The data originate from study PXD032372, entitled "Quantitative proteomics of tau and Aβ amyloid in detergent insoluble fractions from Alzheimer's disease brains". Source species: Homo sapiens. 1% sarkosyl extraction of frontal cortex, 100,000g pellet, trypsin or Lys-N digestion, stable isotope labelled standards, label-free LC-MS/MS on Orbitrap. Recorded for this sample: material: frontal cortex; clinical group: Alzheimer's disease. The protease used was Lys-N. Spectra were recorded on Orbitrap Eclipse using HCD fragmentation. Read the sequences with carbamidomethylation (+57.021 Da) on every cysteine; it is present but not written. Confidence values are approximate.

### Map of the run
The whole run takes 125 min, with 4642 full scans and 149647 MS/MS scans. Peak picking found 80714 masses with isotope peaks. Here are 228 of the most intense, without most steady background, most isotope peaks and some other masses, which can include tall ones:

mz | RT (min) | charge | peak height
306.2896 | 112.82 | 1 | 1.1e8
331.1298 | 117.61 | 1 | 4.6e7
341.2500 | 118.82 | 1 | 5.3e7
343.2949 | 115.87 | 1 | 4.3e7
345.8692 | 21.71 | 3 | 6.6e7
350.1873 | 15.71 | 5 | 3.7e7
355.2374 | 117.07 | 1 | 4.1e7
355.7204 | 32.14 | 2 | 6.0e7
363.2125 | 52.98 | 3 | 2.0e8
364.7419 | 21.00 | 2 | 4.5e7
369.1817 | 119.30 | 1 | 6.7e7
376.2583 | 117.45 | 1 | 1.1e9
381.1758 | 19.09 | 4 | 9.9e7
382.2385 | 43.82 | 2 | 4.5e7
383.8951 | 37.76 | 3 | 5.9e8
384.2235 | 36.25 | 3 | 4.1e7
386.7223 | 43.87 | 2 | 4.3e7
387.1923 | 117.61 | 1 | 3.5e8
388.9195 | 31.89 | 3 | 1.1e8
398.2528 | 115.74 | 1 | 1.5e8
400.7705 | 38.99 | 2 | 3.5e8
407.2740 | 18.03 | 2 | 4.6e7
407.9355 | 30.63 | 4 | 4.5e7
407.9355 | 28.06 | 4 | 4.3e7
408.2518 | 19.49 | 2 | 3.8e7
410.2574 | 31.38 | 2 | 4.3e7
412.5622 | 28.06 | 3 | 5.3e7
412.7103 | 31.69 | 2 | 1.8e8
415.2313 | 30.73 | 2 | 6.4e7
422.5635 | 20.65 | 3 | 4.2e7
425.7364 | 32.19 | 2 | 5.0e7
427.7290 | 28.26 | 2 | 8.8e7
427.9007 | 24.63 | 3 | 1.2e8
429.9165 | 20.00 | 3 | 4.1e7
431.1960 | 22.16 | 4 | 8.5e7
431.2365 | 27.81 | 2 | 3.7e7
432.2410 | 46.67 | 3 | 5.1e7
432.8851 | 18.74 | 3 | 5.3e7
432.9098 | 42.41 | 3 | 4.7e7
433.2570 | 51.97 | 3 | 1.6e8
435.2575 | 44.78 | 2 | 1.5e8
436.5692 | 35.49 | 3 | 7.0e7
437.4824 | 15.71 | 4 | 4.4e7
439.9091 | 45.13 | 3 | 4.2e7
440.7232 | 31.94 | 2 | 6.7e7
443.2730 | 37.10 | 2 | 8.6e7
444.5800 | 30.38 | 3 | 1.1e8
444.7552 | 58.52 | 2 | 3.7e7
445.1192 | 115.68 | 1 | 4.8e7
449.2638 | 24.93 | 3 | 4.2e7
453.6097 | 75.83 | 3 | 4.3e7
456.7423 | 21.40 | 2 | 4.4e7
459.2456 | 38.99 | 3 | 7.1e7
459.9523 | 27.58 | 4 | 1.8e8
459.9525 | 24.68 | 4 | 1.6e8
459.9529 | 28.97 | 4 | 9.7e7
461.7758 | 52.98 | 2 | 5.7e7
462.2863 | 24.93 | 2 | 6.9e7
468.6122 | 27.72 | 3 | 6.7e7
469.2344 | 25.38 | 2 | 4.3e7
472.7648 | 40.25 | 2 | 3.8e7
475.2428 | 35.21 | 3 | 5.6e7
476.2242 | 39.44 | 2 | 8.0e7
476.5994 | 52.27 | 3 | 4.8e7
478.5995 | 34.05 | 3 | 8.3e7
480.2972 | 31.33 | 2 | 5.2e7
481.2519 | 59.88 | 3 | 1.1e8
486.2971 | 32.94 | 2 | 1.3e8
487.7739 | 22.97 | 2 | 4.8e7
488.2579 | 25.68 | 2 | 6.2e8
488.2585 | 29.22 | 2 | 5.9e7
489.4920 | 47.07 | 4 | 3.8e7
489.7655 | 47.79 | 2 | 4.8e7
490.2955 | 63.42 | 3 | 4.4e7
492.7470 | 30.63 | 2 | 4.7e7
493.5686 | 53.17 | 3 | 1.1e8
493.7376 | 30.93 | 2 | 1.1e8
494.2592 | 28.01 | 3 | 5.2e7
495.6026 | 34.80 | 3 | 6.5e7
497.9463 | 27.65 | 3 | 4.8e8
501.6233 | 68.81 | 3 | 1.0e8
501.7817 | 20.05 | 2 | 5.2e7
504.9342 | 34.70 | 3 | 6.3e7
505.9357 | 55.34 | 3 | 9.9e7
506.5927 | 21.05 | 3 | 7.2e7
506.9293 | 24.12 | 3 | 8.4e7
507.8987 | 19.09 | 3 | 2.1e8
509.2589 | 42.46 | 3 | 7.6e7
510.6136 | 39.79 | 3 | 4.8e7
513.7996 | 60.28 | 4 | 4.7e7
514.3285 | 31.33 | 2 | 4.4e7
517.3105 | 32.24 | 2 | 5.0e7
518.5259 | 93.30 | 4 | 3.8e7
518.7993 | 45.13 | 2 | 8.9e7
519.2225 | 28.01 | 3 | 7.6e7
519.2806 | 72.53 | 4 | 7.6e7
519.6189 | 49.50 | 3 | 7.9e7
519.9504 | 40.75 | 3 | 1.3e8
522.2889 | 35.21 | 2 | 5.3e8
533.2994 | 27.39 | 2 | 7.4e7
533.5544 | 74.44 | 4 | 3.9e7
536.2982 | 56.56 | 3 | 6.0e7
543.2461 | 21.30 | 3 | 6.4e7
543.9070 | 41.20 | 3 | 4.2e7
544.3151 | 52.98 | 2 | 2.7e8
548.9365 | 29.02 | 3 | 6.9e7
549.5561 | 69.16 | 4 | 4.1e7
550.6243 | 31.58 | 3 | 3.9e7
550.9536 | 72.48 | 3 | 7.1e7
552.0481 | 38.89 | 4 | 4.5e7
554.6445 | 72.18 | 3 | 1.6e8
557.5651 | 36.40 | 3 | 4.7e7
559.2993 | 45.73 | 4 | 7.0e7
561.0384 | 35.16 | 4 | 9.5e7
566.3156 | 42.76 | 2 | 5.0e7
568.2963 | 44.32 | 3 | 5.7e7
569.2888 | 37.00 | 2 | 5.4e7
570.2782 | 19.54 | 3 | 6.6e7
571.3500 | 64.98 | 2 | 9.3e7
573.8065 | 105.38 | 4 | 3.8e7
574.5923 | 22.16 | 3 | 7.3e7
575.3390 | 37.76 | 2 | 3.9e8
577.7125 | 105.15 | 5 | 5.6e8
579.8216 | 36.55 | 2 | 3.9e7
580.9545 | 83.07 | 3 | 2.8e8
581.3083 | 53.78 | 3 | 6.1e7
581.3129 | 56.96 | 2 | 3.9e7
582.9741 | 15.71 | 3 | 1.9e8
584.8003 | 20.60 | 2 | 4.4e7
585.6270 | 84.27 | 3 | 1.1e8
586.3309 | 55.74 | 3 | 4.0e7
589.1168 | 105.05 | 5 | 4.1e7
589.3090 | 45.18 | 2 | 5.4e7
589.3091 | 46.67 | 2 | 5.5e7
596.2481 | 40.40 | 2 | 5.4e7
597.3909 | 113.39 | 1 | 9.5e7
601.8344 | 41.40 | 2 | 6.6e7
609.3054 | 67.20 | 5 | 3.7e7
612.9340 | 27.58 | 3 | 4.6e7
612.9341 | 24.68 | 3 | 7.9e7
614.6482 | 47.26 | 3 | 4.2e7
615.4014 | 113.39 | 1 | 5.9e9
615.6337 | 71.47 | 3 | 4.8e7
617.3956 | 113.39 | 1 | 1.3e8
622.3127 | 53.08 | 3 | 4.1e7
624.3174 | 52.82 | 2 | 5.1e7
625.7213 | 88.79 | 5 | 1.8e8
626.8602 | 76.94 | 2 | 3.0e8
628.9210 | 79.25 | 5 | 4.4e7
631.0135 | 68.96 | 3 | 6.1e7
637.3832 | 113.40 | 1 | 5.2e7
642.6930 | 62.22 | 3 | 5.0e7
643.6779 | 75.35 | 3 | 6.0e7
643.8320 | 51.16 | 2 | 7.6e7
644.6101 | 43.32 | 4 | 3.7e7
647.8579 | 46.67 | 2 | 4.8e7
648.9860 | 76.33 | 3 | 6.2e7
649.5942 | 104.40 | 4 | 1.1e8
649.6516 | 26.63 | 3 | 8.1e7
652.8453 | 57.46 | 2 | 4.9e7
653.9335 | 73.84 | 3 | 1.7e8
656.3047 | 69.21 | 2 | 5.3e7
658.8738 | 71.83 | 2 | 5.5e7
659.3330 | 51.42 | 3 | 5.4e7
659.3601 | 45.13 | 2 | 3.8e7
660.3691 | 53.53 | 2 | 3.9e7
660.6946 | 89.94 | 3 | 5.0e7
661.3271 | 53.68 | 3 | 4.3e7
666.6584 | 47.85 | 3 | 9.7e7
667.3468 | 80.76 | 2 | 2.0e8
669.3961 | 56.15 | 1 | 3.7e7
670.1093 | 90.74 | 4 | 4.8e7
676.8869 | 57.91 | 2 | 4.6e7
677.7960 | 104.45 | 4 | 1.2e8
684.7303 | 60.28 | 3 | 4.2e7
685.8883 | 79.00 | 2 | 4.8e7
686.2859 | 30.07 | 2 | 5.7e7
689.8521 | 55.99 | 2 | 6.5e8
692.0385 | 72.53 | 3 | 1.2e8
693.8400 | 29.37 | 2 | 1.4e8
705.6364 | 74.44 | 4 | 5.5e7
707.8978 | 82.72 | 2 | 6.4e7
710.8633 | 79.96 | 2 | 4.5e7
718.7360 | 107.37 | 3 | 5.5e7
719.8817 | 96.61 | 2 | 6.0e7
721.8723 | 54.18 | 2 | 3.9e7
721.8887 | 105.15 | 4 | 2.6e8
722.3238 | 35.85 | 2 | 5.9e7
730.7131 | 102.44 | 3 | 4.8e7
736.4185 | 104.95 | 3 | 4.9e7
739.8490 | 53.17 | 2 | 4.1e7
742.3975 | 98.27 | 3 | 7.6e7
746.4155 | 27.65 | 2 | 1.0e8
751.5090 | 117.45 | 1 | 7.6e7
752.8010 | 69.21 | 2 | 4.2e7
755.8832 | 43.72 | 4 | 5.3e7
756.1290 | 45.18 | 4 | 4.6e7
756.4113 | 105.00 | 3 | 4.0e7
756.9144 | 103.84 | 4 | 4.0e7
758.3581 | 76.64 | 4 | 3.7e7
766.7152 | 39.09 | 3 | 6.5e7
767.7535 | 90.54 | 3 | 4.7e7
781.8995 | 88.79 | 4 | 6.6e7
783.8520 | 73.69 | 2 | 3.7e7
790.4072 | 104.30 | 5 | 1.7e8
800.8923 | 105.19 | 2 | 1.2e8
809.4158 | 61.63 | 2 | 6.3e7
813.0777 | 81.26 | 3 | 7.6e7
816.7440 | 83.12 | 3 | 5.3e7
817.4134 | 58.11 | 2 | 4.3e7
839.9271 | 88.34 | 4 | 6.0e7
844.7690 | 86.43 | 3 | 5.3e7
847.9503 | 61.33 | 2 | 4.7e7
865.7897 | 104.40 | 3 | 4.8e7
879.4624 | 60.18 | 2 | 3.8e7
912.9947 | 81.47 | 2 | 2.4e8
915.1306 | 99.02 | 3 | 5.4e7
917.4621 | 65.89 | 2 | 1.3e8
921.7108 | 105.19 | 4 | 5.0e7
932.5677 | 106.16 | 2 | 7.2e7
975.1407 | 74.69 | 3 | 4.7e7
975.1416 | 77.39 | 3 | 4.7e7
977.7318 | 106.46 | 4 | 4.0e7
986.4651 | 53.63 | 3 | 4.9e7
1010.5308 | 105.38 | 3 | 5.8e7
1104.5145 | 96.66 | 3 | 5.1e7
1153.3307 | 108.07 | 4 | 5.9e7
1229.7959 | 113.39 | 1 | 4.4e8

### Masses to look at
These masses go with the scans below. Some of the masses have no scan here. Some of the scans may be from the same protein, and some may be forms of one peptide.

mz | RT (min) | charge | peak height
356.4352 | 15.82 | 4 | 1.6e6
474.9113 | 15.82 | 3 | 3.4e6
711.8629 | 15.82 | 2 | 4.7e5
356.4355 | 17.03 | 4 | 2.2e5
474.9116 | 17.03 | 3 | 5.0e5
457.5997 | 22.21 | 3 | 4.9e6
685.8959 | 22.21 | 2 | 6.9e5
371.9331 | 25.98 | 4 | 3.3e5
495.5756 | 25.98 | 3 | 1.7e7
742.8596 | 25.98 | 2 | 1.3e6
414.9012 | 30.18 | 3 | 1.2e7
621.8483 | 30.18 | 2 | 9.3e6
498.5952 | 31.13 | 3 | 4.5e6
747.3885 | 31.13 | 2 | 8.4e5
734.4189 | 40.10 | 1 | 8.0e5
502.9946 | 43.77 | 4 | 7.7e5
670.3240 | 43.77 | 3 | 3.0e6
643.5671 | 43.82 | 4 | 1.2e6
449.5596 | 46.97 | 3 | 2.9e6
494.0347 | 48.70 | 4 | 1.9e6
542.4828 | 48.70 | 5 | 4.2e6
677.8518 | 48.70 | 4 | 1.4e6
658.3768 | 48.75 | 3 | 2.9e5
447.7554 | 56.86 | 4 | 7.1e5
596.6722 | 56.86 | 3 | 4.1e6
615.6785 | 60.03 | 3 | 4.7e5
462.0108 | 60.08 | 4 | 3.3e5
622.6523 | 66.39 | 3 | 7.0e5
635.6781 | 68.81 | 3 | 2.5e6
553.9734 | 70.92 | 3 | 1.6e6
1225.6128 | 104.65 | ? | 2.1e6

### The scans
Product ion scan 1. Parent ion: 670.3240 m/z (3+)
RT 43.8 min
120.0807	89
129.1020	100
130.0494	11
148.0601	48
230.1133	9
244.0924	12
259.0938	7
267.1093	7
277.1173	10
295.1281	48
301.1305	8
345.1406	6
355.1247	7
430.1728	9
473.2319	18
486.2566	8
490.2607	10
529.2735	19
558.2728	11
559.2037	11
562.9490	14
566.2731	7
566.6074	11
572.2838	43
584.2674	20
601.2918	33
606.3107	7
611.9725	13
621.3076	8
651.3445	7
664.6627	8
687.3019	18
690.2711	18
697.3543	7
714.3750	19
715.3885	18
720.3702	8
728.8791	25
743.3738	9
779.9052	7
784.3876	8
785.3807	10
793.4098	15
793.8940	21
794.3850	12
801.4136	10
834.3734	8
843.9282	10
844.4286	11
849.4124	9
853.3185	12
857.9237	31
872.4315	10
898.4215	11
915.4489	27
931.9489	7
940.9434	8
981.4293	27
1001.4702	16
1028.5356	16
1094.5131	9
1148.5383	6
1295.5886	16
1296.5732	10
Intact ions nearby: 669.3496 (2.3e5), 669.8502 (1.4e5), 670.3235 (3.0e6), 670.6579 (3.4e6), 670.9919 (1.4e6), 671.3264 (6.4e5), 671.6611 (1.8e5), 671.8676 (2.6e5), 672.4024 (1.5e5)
Peptide: KTQDQISNIKYHEEFE
How sure: almost certain
Peak assignments: {"F immonium": 120.08, "y1-H2O": 130.05, "y1": 148.06, "TQ internal": 230.11, "QD internal": 244.09, "EE internal": 259.09, "HE internal": 267.11, "y2-H2O": 277.12, "y2": 295.13, "YH internal": 301.13, "TQD internal": 345.14, "YHE internal": 430.17, "b4": 473.23, "b5-NH3": 584.27, "b5": 601.29, "b11-H2O++": 651.34, "y5": 690.27, "b6-NH3": 697.35, "b6": 714.38, "b12-NH3++": 720.37, "b12++": 728.88, "b7-NH3": 784.39, "b7": 801.41, "b14-NH3++": 849.41, "b14++": 857.92, "b8-NH3": 898.42, "b8": 915.45, "y15++": 940.94, "y7": 981.43, "b9": 1028.54, "y8": 1094.51, "y10": 1295.59}

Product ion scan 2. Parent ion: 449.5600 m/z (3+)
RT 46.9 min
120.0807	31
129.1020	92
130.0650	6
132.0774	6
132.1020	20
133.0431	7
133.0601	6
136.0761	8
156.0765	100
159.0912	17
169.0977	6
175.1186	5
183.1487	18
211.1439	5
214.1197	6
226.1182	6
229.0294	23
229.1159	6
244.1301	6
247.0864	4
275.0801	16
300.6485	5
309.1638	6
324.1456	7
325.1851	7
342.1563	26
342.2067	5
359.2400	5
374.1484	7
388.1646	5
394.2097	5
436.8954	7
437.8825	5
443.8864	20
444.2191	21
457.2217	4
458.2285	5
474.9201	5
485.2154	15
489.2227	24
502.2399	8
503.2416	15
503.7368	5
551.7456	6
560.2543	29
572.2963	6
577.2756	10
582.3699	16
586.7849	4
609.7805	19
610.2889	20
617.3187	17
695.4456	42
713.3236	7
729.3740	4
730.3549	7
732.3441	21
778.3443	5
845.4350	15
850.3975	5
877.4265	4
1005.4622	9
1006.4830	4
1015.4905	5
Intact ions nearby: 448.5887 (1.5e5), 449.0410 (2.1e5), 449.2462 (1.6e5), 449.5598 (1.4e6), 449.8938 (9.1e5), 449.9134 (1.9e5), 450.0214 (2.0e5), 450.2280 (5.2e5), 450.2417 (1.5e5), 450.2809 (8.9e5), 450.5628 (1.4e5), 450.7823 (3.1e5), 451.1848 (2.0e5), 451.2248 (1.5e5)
Peptide: KVNCLDKFWH
How sure: almost certain
Peak assignments: {"F immonium": 120.08, "C(cam) immonium": 133.04, "y1": 156.08, "W immonium": 159.09, "b2-NH3": 211.14, "VN internal": 214.12, "LD internal": 229.12, "DK internal": 244.13, "NC-CO internal": 247.09, "NC internal": 275.08, "y4-NH3++": 300.65, "y4++": 309.16, "y2-H2O": 324.15, "b3-NH3": 325.19, "y2": 342.16, "VNC internal": 374.15, "NCL internal": 388.16, "precursor-NH3+++": 443.89, "precursor-NH3+++ isotope": 444.22, "b4-NH3": 485.22, "y3": 489.22, "b4": 502.24, "y7++": 503.24, "y8-NH3++": 551.75, "y8++": 560.25, "DKFW internal": 577.28, "y9++": 609.78, "y4": 617.32, "b6-NH3": 713.32, "b6": 730.35, "y5": 732.34, "y6": 845.44, "y7": 1005.46}

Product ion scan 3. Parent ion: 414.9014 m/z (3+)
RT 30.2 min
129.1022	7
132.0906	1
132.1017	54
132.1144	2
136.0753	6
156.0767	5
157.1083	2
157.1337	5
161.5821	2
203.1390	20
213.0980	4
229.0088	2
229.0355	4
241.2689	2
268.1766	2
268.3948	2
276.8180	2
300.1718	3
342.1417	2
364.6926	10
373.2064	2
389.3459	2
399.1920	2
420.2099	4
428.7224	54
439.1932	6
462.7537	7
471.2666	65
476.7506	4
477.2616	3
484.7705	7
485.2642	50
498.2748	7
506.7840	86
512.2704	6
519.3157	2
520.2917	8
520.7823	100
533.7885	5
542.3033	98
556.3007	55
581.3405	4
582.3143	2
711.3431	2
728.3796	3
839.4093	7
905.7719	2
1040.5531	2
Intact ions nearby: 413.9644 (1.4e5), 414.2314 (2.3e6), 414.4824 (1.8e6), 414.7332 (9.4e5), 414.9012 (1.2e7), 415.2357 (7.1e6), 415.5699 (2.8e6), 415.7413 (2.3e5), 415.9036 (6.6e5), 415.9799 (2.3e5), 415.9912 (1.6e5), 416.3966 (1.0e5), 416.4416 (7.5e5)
Peptide: RAQSREQLAAL
How sure: almost certain
Peak assignments: {"y1": 132.10, "y2": 203.14, "b5++": 300.17, "b6++": 364.69, "b7-NH3++": 420.21, "b7++": 428.72, "b8-NH3++": 476.75, "b8++": 485.26, "b9-NH3++": 512.27, "b9++": 520.78, "b10++": 556.30, "b5-NH3": 582.31, "b6": 728.38, "b7-NH3": 839.41, "b9": 1040.55}

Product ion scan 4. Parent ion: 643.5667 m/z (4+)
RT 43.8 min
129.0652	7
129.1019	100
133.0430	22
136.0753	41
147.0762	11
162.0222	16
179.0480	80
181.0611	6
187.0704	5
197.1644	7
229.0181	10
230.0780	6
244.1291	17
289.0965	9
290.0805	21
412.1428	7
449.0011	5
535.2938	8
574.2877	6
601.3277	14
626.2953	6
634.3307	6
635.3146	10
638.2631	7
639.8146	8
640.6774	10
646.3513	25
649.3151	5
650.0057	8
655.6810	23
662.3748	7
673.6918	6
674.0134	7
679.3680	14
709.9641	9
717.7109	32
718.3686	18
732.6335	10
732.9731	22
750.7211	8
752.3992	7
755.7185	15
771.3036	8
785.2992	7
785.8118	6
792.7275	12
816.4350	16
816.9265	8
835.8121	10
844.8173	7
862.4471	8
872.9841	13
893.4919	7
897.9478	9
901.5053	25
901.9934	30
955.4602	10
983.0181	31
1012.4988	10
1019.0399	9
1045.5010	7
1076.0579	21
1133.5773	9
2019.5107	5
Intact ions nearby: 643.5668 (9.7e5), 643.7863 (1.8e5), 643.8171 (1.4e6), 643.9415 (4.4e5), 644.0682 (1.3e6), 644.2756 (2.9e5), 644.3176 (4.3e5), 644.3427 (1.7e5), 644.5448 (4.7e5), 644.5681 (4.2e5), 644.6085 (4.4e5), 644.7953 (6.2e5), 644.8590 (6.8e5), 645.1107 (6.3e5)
Peptide: KIYEKDEEKQRALLGYADNQC
How sure: highly likely
Peak assignments: {"C(cam) immonium": 133.04, "Y immonium": 136.08, "y1": 179.05, "y2-H2O": 289.10, "y2-NH3": 290.08, "b15+++": 601.33, "b16+++": 655.68, "b5": 662.37, "b17+++": 679.37, "b18+++": 717.71, "b19+++": 755.72, "b13++": 816.44, "b14++": 872.98, "b15++": 901.51, "b16++": 983.02, "b18++": 1076.06}

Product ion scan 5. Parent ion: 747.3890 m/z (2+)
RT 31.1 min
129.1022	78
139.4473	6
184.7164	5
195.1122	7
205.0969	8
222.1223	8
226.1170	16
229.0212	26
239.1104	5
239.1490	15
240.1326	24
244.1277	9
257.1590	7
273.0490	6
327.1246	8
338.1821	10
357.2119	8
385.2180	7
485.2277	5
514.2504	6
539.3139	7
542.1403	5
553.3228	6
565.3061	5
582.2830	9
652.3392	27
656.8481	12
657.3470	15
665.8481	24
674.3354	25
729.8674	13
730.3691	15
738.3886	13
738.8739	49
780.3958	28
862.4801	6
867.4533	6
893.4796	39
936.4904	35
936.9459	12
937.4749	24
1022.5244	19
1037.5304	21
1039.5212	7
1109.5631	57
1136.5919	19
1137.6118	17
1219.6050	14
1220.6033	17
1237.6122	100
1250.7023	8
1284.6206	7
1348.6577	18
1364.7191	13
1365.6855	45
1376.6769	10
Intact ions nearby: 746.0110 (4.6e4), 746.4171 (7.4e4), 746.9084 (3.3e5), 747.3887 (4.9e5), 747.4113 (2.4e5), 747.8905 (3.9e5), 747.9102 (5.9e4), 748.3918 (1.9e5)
Peptide: KQQSELQSQVRY
How sure: almost certain
Peak assignments: {"b2-H2O": 239.15, "b2-NH3": 240.13, "b2": 257.16, "y2": 338.18, "b3": 385.22, "y4": 565.31, "y5": 652.34, "b11++": 656.85, "b11++ isotope": 657.35, "y11-H2O++": 674.34, "precursor-H2O++": 738.39, "precursor-NH3++": 738.87, "y6": 780.40, "y7": 893.48, "y8": 1022.52, "b9-H2O": 1039.52, "y9": 1109.56, "y10-H2O": 1219.61, "y10-H2O isotope": 1220.60, "y10": 1237.61, "y11-NH3": 1348.66, "y11": 1365.69}

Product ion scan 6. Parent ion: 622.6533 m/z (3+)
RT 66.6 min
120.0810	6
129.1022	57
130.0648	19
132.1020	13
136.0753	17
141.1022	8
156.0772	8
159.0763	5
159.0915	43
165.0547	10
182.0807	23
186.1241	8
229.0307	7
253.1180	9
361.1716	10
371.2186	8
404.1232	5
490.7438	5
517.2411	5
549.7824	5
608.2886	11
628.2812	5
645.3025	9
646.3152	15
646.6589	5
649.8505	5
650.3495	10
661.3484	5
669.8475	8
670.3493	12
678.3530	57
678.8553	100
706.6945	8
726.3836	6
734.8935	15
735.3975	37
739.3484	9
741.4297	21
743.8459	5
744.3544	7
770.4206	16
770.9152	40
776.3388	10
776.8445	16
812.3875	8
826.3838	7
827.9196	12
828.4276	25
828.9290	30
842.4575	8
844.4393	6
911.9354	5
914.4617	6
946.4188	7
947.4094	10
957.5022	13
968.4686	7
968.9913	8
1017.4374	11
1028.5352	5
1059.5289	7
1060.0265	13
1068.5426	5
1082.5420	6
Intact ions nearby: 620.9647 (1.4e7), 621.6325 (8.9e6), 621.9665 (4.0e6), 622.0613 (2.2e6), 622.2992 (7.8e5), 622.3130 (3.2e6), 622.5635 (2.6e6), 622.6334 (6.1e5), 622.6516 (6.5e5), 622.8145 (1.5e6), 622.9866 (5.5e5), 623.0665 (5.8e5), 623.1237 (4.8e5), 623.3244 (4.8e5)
Peptide: KQSFTM(+15.99)VADTPENLRL
How sure: highly likely
Peak assignments: {"b2-H2O++": 120.08, "y1": 132.10, "b6-H2O++": 361.17, "y6++": 371.22, "b6": 739.35, "y6": 741.43, "y7": 842.46, "y8": 957.50, "y9": 1028.54}

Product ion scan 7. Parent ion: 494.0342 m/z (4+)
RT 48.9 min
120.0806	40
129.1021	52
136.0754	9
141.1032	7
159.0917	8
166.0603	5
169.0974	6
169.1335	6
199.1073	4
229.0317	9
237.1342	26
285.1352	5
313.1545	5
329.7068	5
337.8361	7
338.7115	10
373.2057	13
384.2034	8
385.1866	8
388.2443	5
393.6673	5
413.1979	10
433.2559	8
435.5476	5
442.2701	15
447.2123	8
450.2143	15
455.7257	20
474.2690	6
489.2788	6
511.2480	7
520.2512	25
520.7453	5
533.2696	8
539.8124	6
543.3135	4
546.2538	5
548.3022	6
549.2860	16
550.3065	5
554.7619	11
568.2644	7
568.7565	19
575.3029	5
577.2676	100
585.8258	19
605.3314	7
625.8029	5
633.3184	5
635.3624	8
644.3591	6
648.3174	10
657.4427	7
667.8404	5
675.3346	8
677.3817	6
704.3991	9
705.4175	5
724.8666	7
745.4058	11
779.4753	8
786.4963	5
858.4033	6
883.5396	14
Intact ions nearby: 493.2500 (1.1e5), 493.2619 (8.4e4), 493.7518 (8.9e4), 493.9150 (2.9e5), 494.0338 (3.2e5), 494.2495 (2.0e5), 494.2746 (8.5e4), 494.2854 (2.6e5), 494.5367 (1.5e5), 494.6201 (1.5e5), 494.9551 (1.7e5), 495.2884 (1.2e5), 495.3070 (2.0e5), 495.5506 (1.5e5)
Peptide: KGKGFSVVADTPELQRIK
How sure: highly likely
Peak assignments: {"F immonium": 120.08, "y1-H2O": 129.10, "b2-NH3": 169.10, "y7++": 442.27, "y9++": 550.31, "y10++": 585.83, "b6": 605.33, "y11++": 635.36, "y5": 657.44, "b7": 704.40, "y6": 786.50, "y7": 883.54}

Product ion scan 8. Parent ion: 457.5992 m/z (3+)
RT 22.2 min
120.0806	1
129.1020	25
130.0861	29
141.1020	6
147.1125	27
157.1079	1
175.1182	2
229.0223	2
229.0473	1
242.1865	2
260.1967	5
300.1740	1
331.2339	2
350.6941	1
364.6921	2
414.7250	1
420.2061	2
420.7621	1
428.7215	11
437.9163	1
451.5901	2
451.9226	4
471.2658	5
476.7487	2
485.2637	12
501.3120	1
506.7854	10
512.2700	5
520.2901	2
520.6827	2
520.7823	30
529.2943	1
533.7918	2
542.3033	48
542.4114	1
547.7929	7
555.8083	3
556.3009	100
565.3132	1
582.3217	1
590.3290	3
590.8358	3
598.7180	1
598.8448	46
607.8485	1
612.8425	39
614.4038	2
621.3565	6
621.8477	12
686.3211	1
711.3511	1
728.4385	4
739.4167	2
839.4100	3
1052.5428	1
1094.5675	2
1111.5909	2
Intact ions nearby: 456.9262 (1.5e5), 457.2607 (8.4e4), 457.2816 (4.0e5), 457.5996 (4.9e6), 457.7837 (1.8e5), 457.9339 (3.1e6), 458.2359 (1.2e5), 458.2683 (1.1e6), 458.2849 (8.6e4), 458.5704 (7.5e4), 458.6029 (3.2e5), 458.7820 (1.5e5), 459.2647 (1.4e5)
Against scan 3, the neutral mass is about 128.09 Da heavier. Recurring here: that scan's b5++, b6++, b7++, b8++, b9++ and b10++. Moved by the same mass: that scan's y1 to 260.20 (y2 here), y2 to 331.23 (y3 here).
Peptide: RAQSREQLAALK
How sure: almost certain
Peak assignments: {"y1-H2O": 129.10, "y1-NH3": 130.09, "y1": 147.11, "y2-H2O": 242.19, "y2": 260.20, "b5++": 300.17, "y3": 331.23, "b6++": 364.69, "b7-NH3++": 420.21, "b7++": 428.72, "precursor-NH3+++": 451.92, "b8-NH3++": 476.75, "b8++": 485.26, "b9-NH3++": 512.27, "b9++": 520.78, "b10-NH3++": 547.79, "b10++": 556.30, "y11-H2O++": 598.84, "y11++": 607.85, "b11++": 612.84, "b6-NH3": 711.35, "b7-NH3": 839.41, "b10-NH3": 1094.57, "b10": 1111.59}

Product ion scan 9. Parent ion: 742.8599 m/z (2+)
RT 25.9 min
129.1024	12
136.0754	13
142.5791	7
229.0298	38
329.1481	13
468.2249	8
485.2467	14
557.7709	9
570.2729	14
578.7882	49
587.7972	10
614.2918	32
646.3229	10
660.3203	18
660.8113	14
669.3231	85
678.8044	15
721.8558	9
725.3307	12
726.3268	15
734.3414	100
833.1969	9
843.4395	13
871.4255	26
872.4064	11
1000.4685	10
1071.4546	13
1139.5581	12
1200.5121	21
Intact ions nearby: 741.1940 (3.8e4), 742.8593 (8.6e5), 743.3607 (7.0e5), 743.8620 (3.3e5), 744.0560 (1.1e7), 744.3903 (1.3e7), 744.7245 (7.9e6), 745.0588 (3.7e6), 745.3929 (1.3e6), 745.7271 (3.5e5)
Peptide: KREQAEEERYF
How sure: almost certain
Peak assignments: {"Y immonium": 136.08, "y2": 329.15, "y3-NH3": 468.22, "y3": 485.25, "b9-NH3++": 570.27, "b9++": 578.79, "y4": 614.29, "b10++": 660.32, "y10++": 678.80, "y5-H2O": 725.33, "precursor-NH3++": 734.34, "b7": 871.43, "b8": 1000.47, "y9": 1200.51}

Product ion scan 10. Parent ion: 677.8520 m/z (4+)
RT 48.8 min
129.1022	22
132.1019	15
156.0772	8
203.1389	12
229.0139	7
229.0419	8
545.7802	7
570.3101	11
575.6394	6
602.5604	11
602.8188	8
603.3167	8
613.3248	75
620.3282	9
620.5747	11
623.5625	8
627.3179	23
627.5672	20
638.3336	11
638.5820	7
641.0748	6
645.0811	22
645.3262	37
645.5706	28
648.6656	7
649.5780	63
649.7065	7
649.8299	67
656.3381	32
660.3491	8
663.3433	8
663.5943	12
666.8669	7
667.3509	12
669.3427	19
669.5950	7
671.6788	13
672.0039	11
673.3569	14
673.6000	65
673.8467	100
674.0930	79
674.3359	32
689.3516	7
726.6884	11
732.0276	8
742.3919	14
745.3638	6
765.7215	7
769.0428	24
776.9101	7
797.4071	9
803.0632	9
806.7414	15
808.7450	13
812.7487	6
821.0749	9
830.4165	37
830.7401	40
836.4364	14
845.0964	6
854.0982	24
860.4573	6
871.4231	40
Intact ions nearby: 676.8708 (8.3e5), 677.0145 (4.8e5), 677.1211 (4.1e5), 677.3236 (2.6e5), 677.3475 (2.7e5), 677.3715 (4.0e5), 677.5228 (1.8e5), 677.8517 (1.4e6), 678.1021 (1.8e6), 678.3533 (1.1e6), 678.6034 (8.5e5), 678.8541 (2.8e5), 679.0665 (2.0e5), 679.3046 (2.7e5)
Peptide: KREQAEEERYFRAQSREQLAAL
How sure: highly likely
Peak assignments: {"y1": 132.10, "y2": 203.14, "y14+++": 570.31, "y15+++": 613.32, "y16+++": 656.34, "precursor-H2O++++": 673.36, "precursor-NH3++++": 673.60, "precursor-NH3++++ isotope": 673.85, "precursor-NH3++++ 2nd isotope": 674.09, "b17+++": 732.03, "b6": 742.39, "y19+++": 765.72, "y13++": 776.91, "b7": 871.42}

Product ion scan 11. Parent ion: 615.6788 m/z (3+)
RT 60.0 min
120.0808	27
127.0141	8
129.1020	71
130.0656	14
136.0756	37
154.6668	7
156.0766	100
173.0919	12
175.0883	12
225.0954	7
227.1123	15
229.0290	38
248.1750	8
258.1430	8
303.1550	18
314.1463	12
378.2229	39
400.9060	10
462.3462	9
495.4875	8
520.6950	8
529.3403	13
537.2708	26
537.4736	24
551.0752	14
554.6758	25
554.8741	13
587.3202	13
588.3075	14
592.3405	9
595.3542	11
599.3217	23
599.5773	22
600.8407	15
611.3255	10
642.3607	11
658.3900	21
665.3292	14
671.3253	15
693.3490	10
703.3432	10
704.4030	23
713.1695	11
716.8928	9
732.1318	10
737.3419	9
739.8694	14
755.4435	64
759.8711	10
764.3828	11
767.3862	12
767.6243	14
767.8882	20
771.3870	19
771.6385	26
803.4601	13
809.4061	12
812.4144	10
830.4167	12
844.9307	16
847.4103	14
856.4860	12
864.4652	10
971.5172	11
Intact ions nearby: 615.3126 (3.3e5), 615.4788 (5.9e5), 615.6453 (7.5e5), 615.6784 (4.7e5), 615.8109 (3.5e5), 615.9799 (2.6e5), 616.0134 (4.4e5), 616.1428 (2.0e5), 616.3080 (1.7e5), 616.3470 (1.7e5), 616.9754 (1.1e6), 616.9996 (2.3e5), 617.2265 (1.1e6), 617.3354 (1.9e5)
Relative to scan 7, this peptide measures about 128.09 Da lighter. Shared peaks include scan 7's b7. Shifted by that mass, divided by the ion's charge: scan 7's y5 to 529.34 (y4 here), y6 to 658.39 (y5 here), y7 to 755.44 (y6 here), y7++ to 378.22 (y6++ here).
Peptide: KGKGFSVVADTPELQRI
How sure: highly likely
Peak assignments: {"F immonium": 120.08, "y6++": 378.22, "y4": 529.34, "b6-H2O": 587.32, "b6-NH3": 588.31, "y5": 658.39, "b7": 704.40, "y6": 755.44, "y7": 856.49, "y8": 971.52}

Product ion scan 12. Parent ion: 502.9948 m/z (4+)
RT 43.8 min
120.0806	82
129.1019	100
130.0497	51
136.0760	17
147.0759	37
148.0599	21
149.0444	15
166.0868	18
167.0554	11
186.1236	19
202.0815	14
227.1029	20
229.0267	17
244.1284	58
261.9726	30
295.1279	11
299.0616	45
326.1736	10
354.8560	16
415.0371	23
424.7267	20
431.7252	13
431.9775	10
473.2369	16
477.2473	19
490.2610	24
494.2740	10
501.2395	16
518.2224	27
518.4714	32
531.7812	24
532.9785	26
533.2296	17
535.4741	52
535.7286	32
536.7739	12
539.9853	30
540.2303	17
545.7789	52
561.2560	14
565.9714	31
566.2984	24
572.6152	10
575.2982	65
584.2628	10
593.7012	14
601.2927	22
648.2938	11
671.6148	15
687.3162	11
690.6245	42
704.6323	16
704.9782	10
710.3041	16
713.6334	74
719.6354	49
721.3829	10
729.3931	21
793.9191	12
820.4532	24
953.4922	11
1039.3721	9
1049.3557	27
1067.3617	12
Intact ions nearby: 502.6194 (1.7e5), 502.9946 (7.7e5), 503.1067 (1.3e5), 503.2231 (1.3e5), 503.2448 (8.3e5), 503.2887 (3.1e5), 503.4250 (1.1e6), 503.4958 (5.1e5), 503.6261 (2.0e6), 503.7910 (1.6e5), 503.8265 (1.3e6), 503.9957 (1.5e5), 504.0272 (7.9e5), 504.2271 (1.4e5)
Same neutral mass as scan 1, in a different charge state and at about the same time. Recurring here: scan 1's b4, b5, y1 and y2.
Peptide: KTQDQISNIKYHEEFE
How sure: highly likely
Peak assignments: {"F immonium": 120.08, "y1-H2O": 130.05, "Y immonium": 136.08, "y1": 148.06, "y2": 295.13, "b4": 473.24, "b5-NH3": 584.26, "b5": 601.29, "y10++": 648.29}

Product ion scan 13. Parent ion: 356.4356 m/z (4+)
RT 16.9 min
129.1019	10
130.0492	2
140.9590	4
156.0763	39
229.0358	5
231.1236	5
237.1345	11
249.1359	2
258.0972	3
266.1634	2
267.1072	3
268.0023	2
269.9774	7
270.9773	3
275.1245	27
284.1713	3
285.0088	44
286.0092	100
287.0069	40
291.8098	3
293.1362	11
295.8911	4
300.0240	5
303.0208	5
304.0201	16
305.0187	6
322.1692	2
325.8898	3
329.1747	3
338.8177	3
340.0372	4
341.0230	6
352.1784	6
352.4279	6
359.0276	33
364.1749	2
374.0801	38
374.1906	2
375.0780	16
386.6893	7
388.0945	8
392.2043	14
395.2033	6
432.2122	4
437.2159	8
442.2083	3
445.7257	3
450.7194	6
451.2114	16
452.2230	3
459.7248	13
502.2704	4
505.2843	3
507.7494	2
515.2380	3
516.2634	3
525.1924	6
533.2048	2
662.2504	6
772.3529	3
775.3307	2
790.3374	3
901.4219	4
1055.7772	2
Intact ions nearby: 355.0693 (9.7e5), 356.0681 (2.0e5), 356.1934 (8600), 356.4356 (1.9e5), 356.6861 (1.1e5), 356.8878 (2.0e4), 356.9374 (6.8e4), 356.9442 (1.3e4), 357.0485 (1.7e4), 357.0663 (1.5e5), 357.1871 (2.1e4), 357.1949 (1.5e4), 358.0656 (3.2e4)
Peptide: KKHHEEEIVHH
How sure: almost certain
Peak assignments: {"b2++": 129.10, "y1": 156.08, "b4++": 266.16, "y2-H2O": 275.12, "y2": 293.14, "b5-NH3++": 322.17, "precursor-NH3++++": 352.18, "precursor-NH3++++ isotope": 352.43, "y3-H2O": 374.19, "b6-NH3++": 386.69, "y3": 392.20, "b6++": 395.20, "y10+++": 432.21, "b7-H2O++": 450.72, "b7-NH3++": 451.21, "b7++": 459.72, "y4": 505.28, "b8-NH3++": 507.75, "y8++": 515.24, "b8++": 516.26, "HEEE internal": 525.19, "HHEE internal": 533.20, "b7-NH3": 901.42}

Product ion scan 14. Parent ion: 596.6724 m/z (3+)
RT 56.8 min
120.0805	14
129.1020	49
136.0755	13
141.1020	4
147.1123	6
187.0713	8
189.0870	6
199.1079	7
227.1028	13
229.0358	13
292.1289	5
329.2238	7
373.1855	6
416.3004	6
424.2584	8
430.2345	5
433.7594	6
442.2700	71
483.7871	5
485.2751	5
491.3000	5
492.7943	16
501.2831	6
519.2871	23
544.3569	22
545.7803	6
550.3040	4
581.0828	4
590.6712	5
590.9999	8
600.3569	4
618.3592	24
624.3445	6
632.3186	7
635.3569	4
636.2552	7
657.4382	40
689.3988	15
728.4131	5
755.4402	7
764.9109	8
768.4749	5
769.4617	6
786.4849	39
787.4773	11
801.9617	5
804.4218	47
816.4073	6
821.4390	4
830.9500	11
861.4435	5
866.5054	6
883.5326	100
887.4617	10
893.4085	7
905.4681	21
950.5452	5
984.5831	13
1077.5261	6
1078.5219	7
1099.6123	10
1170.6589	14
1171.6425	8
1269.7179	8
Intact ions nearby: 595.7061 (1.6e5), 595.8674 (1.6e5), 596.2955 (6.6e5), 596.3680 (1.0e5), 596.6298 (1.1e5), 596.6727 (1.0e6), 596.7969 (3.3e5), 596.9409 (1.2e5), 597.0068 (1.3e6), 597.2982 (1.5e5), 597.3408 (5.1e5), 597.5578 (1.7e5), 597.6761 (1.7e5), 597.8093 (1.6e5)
Relative to scan 7, the neutral mass is about 185.11 Da lighter. Recurring here: that scan's y5, y6, y7, y7++, y9++ and y11++. Shifted by that mass: scan 7's b7 to 519.29 (b5 here).
Peptide: KGFSVVADTPELQRIK
How sure: almost certain
Peak assignments: {"F immonium": 120.08, "y1-H2O": 129.10, "y1": 147.11, "AD internal": 187.07, "TP internal": 199.11, "PE internal": 227.10, "GFS internal": 292.13, "y5++": 329.22, "y3": 416.30, "y7-NH3++": 433.76, "y7++": 442.27, "y8-H2O++": 483.79, "a5": 491.30, "y8++": 492.79, "b5-H2O": 501.28, "b5": 519.29, "y4": 544.36, "y9++": 550.30, "precursor-H2O+++": 590.67, "precursor-NH3+++": 591.00, "b6-H2O": 600.36, "b6": 618.36, "PELQR internal": 624.34, "y11++": 635.36, "y5": 657.44, "b7": 689.40, "y13++": 728.41, "b14++": 764.91, "y6-H2O": 768.47, "y6-NH3": 769.46, "y6": 786.48, "b8": 804.42, "b15++": 821.44, "y7-NH3": 866.51, "y7": 883.53, "b9-H2O": 887.46, "b9": 905.47, "y8": 984.58, "y9": 1099.61, "y10": 1170.66, "y11": 1269.72}

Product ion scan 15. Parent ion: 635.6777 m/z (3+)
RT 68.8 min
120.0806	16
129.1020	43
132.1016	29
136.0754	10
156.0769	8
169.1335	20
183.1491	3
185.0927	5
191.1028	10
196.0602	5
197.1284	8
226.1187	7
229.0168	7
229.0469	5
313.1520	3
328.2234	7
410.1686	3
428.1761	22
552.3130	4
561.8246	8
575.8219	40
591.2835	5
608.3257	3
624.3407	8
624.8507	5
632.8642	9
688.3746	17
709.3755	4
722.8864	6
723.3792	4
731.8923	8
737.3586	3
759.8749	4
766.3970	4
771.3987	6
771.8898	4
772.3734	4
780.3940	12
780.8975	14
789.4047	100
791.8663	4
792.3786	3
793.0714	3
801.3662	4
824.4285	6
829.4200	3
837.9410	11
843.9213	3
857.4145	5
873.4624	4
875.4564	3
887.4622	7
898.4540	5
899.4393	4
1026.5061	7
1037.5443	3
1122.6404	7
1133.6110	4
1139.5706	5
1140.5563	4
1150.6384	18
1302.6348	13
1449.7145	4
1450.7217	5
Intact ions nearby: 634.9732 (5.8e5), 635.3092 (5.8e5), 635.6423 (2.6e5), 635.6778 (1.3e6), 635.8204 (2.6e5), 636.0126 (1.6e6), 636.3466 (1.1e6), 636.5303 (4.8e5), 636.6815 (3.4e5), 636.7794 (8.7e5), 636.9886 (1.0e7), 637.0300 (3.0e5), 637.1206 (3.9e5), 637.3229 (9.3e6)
Peptide: KFYLQNRSLPQSDPVL
How sure: almost certain
Peak assignments: {"F immonium": 120.08, "y1": 132.10, "Y immonium": 136.08, "PV-CO internal": 169.13, "PV internal": 197.13, "PQ internal": 226.12, "PQS internal": 313.15, "y3": 328.22, "PQSD internal": 428.18, "b4": 552.31, "b9++": 575.82, "b10++": 624.34, "b11++": 688.37, "b12-H2O++": 722.89, "b12-NH3++": 723.38, "b12++": 731.89, "b13-H2O++": 780.39, "b13-NH3++": 780.90, "b13++": 789.40, "b14-NH3++": 829.42, "b14++": 837.94, "b15++": 887.46, "b8": 1037.54, "a9": 1122.64, "b9-NH3": 1133.61, "b9": 1150.64}

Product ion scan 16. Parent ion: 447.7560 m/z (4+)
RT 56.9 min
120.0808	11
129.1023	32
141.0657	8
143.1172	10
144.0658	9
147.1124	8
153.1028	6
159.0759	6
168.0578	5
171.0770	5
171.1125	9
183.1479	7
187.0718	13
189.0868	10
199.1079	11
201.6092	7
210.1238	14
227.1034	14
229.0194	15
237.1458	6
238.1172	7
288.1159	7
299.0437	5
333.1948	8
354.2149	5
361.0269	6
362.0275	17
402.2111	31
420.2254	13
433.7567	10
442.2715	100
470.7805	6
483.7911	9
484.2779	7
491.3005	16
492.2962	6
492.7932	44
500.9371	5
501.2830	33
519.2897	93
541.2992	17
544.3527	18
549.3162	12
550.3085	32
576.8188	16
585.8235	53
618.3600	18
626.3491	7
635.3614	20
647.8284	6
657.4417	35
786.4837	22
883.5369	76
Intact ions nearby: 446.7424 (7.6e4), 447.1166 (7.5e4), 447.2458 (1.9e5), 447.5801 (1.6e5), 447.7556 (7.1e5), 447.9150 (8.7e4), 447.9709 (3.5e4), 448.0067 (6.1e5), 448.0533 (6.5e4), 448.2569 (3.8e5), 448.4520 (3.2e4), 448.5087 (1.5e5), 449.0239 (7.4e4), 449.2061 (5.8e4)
The same neutral mass as scan 14, in a different charge state and at about the same time. Shared peaks include scan 14's y4, y5, y6, y7, y7++, y8++, y9++ and y11++.
Peptide: KGFSVVADTPELQRIK
How sure: almost certain
Peak assignments: {"F immonium": 120.08, "y1-H2O": 129.10, "VA-CO internal": 143.12, "y1": 147.11, "AD-CO internal": 159.08, "VA internal": 171.11, "AD internal": 187.07, "TP internal": 199.11, "b4-H2O++": 201.61, "PE internal": 227.10, "b3": 333.19, "b4-H2O": 402.21, "b4": 420.23, "y7-NH3++": 433.76, "y7++": 442.27, "y8-H2O++": 483.79, "y8-NH3++": 484.28, "a5": 491.30, "y8++": 492.79, "b5-H2O": 501.28, "b5": 519.29, "y9-H2O++": 541.30, "y4": 544.35, "y9++": 550.31, "y10-H2O++": 576.82, "y10++": 585.82, "b6": 618.36, "y11-H2O++": 626.35, "y11++": 635.36, "y5": 657.44, "y6": 786.48, "y7": 883.54}

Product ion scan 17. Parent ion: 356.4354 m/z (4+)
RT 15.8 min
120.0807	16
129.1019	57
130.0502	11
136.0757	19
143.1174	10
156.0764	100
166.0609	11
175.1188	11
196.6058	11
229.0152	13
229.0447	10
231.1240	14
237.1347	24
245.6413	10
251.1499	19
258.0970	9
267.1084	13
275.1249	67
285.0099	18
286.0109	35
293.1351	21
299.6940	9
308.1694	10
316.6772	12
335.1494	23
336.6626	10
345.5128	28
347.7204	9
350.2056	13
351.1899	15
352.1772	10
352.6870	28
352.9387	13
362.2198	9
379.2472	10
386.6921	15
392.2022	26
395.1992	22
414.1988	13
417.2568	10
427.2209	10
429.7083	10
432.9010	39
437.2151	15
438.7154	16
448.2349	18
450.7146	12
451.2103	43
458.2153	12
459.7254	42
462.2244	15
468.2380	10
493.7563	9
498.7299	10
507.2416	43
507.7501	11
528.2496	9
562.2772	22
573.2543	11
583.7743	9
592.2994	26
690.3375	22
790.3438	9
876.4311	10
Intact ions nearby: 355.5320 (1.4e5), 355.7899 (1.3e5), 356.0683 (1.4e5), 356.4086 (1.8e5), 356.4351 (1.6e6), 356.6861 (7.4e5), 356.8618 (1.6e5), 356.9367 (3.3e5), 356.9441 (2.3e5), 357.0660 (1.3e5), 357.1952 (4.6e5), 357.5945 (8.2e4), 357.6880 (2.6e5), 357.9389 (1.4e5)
The same precursor as scan 13. Shared peaks include that scan's b2++, b6++, b7++, y1, y2 and y3.
Peptide: KKHHEEEIVHH
How sure: almost certain
Peak assignments: {"b2++": 129.10, "y1": 156.08, "y3++": 196.61, "y2-H2O": 275.12, "y2": 293.14, "precursor-NH3++++": 352.18, "b6-NH3++": 386.69, "y3": 392.20, "b6++": 395.20, "b7-H2O++": 450.71, "b7-NH3++": 451.21, "b7++": 459.73, "b8-NH3++": 507.75, "y9++": 583.77}

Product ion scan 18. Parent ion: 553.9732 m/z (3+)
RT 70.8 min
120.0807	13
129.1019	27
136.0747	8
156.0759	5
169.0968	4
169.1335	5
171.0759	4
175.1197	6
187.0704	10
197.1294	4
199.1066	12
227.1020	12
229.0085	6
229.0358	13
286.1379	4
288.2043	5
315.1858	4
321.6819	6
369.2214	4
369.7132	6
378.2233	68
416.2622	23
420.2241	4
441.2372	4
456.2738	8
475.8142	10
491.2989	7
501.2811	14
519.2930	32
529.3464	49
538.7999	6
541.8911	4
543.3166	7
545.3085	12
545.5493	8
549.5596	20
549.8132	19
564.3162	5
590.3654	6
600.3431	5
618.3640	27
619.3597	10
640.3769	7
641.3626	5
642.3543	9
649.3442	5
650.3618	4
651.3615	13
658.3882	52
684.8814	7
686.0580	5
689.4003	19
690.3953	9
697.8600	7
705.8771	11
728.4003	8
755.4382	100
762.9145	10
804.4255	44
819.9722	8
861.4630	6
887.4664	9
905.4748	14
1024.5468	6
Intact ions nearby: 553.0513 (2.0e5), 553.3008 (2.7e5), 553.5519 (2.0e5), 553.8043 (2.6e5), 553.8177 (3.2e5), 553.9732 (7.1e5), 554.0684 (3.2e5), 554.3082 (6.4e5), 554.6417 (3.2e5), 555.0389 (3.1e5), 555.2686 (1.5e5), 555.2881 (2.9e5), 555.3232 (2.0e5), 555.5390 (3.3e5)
Compared with scan 16, this peptide measures about 128.10 Da lighter. Recurring here: that scan's b4, b5 and b6. Shifted by that mass, divided by the ion's charge: scan 16's y4 to 416.26 (y3 here), y5 to 529.35 (y4 here), y6 to 658.39 (y5 here), y7 to 755.44 (y6 here), y7++ to 378.22 (y6++ here).
Peptide: KGFSVVADTPELQRI
How sure: almost certain
Peak assignments: {"F immonium": 120.08, "b2-NH3": 169.10, "AD internal": 187.07, "TP internal": 199.11, "PE internal": 227.10, "VAD internal": 286.14, "y2": 288.20, "b3-H2O": 315.19, "y6-H2O++": 369.22, "y6-NH3++": 369.71, "y6++": 378.22, "y3": 416.26, "b4": 420.22, "TPEL internal": 441.24, "a5": 491.30, "b5-H2O": 501.28, "b5": 519.29, "y4": 529.35, "a6": 590.37, "b6": 618.36, "y5-H2O": 640.38, "y5-NH3": 641.36, "y5": 658.39, "b7": 689.40, "y6": 755.44, "b8": 804.43, "b9-H2O": 887.47, "b9": 905.47, "y9-H2O": 1024.55}

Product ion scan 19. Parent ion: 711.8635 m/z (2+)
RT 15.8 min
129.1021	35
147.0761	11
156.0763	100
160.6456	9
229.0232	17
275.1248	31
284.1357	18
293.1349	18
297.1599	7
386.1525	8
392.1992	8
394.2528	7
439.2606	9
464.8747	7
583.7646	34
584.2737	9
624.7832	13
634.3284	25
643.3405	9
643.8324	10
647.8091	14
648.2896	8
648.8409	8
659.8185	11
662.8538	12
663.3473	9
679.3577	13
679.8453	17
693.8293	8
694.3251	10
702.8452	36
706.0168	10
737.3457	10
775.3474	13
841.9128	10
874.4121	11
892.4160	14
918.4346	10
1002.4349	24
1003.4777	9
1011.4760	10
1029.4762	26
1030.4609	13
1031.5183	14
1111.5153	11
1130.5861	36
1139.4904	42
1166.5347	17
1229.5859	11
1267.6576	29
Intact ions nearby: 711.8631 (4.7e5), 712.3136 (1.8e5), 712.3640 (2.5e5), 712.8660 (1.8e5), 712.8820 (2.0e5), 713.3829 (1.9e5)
The same neutral mass as scan 17, in a different charge state and at about the same time. The peaks in common include that scan's y1, y2, y3 and y9++.
Peptide: KKHHEEEIVHH
How sure: almost certain
Peak assignments: {"y1": 156.08, "y2-H2O": 275.12, "y2": 293.13, "y3": 392.20, "b3": 394.25, "y9++": 583.76, "y5": 634.33, "b5-NH3": 643.34, "y10++": 647.81, "precursor-H2O++": 702.85, "y7-H2O": 874.41, "y7": 892.42, "b7": 918.43, "y8-H2O": 1011.48, "y8": 1029.48, "b8": 1031.52, "b9": 1130.59, "y9": 1166.53, "b10": 1267.66}

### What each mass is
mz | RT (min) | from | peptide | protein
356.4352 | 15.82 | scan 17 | KKHHEEEIVHH | ATP5IF1
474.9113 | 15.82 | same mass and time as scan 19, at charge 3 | KKHHEEEIVHH | ATP5IF1
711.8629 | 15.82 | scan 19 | KKHHEEEIVHH | ATP5IF1
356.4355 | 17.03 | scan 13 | KKHHEEEIVHH | ATP5IF1
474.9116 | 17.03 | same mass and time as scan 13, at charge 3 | KKHHEEEIVHH | ATP5IF1
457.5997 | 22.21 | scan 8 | RAQSREQLAALK | ATP5IF1
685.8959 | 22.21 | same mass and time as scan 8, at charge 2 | RAQSREQLAALK | ATP5IF1
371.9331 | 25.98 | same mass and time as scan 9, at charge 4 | KREQAEEERYF | ATP5IF1
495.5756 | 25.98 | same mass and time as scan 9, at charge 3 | KREQAEEERYF | ATP5IF1
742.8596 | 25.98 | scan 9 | KREQAEEERYF | ATP5IF1
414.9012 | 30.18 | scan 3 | RAQSREQLAAL | ATP5IF1
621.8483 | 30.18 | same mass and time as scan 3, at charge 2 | RAQSREQLAAL | ATP5IF1
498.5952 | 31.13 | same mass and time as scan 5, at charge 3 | KQQSELQSQVRY | LASP1
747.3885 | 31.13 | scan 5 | KQQSELQSQVRY | LASP1
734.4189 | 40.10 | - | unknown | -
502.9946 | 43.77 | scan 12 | KTQDQISNIKYHEEFE | LASP1
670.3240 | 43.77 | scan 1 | KTQDQISNIKYHEEFE | LASP1
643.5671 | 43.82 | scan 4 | KIYEKDEEKQRALLGYADNQC | GLOD4
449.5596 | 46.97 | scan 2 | KVNCLDKFWH | LASP1
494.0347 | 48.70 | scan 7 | KGKGFSVVADTPELQRIK | LASP1
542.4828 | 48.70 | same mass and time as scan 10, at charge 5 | KREQAEEERYFRAQSREQLAAL | ATP5IF1
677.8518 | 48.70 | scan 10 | KREQAEEERYFRAQSREQLAAL | ATP5IF1
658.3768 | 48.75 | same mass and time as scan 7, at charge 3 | KGKGFSVVADTPELQRIK | LASP1
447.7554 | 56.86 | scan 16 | KGFSVVADTPELQRIK | LASP1
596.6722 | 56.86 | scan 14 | KGFSVVADTPELQRIK | LASP1
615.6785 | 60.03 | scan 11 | KGKGFSVVADTPELQRI | LASP1
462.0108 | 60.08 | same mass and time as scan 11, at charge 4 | KGKGFSVVADTPELQRI | LASP1
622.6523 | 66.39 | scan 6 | KQSFTM(+15.99)VADTPENLRL | LASP1
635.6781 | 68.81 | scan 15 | KFYLQNRSLPQSDPVL | GLOD4
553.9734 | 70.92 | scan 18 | KGFSVVADTPELQRI | LASP1
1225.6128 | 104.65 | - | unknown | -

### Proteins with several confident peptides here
- Scans 1, 2, 5, 6, 7, 11, 12, 14, 16 and 18: 8 peptides of LIM and SH3 domain protein 1 (LASP1, Q14847). These scans cover residues 17-26, 59-86 and 94-127 of its 261 residues.
- Scans 3, 8, 9, 10, 13, 17 and 19: 5 peptides of ATPase inhibitor, mitochondrial (ATP5IF1, Q9UII2). These scans cover residues 49-81 of its 106 residues.
- Scans 4 and 15: 2 peptides of Glyoxalase domain-containing protein 4 (GLOD4, Q9HC38). These scans cover residues 139-154 and 177-197 of its 313 residues.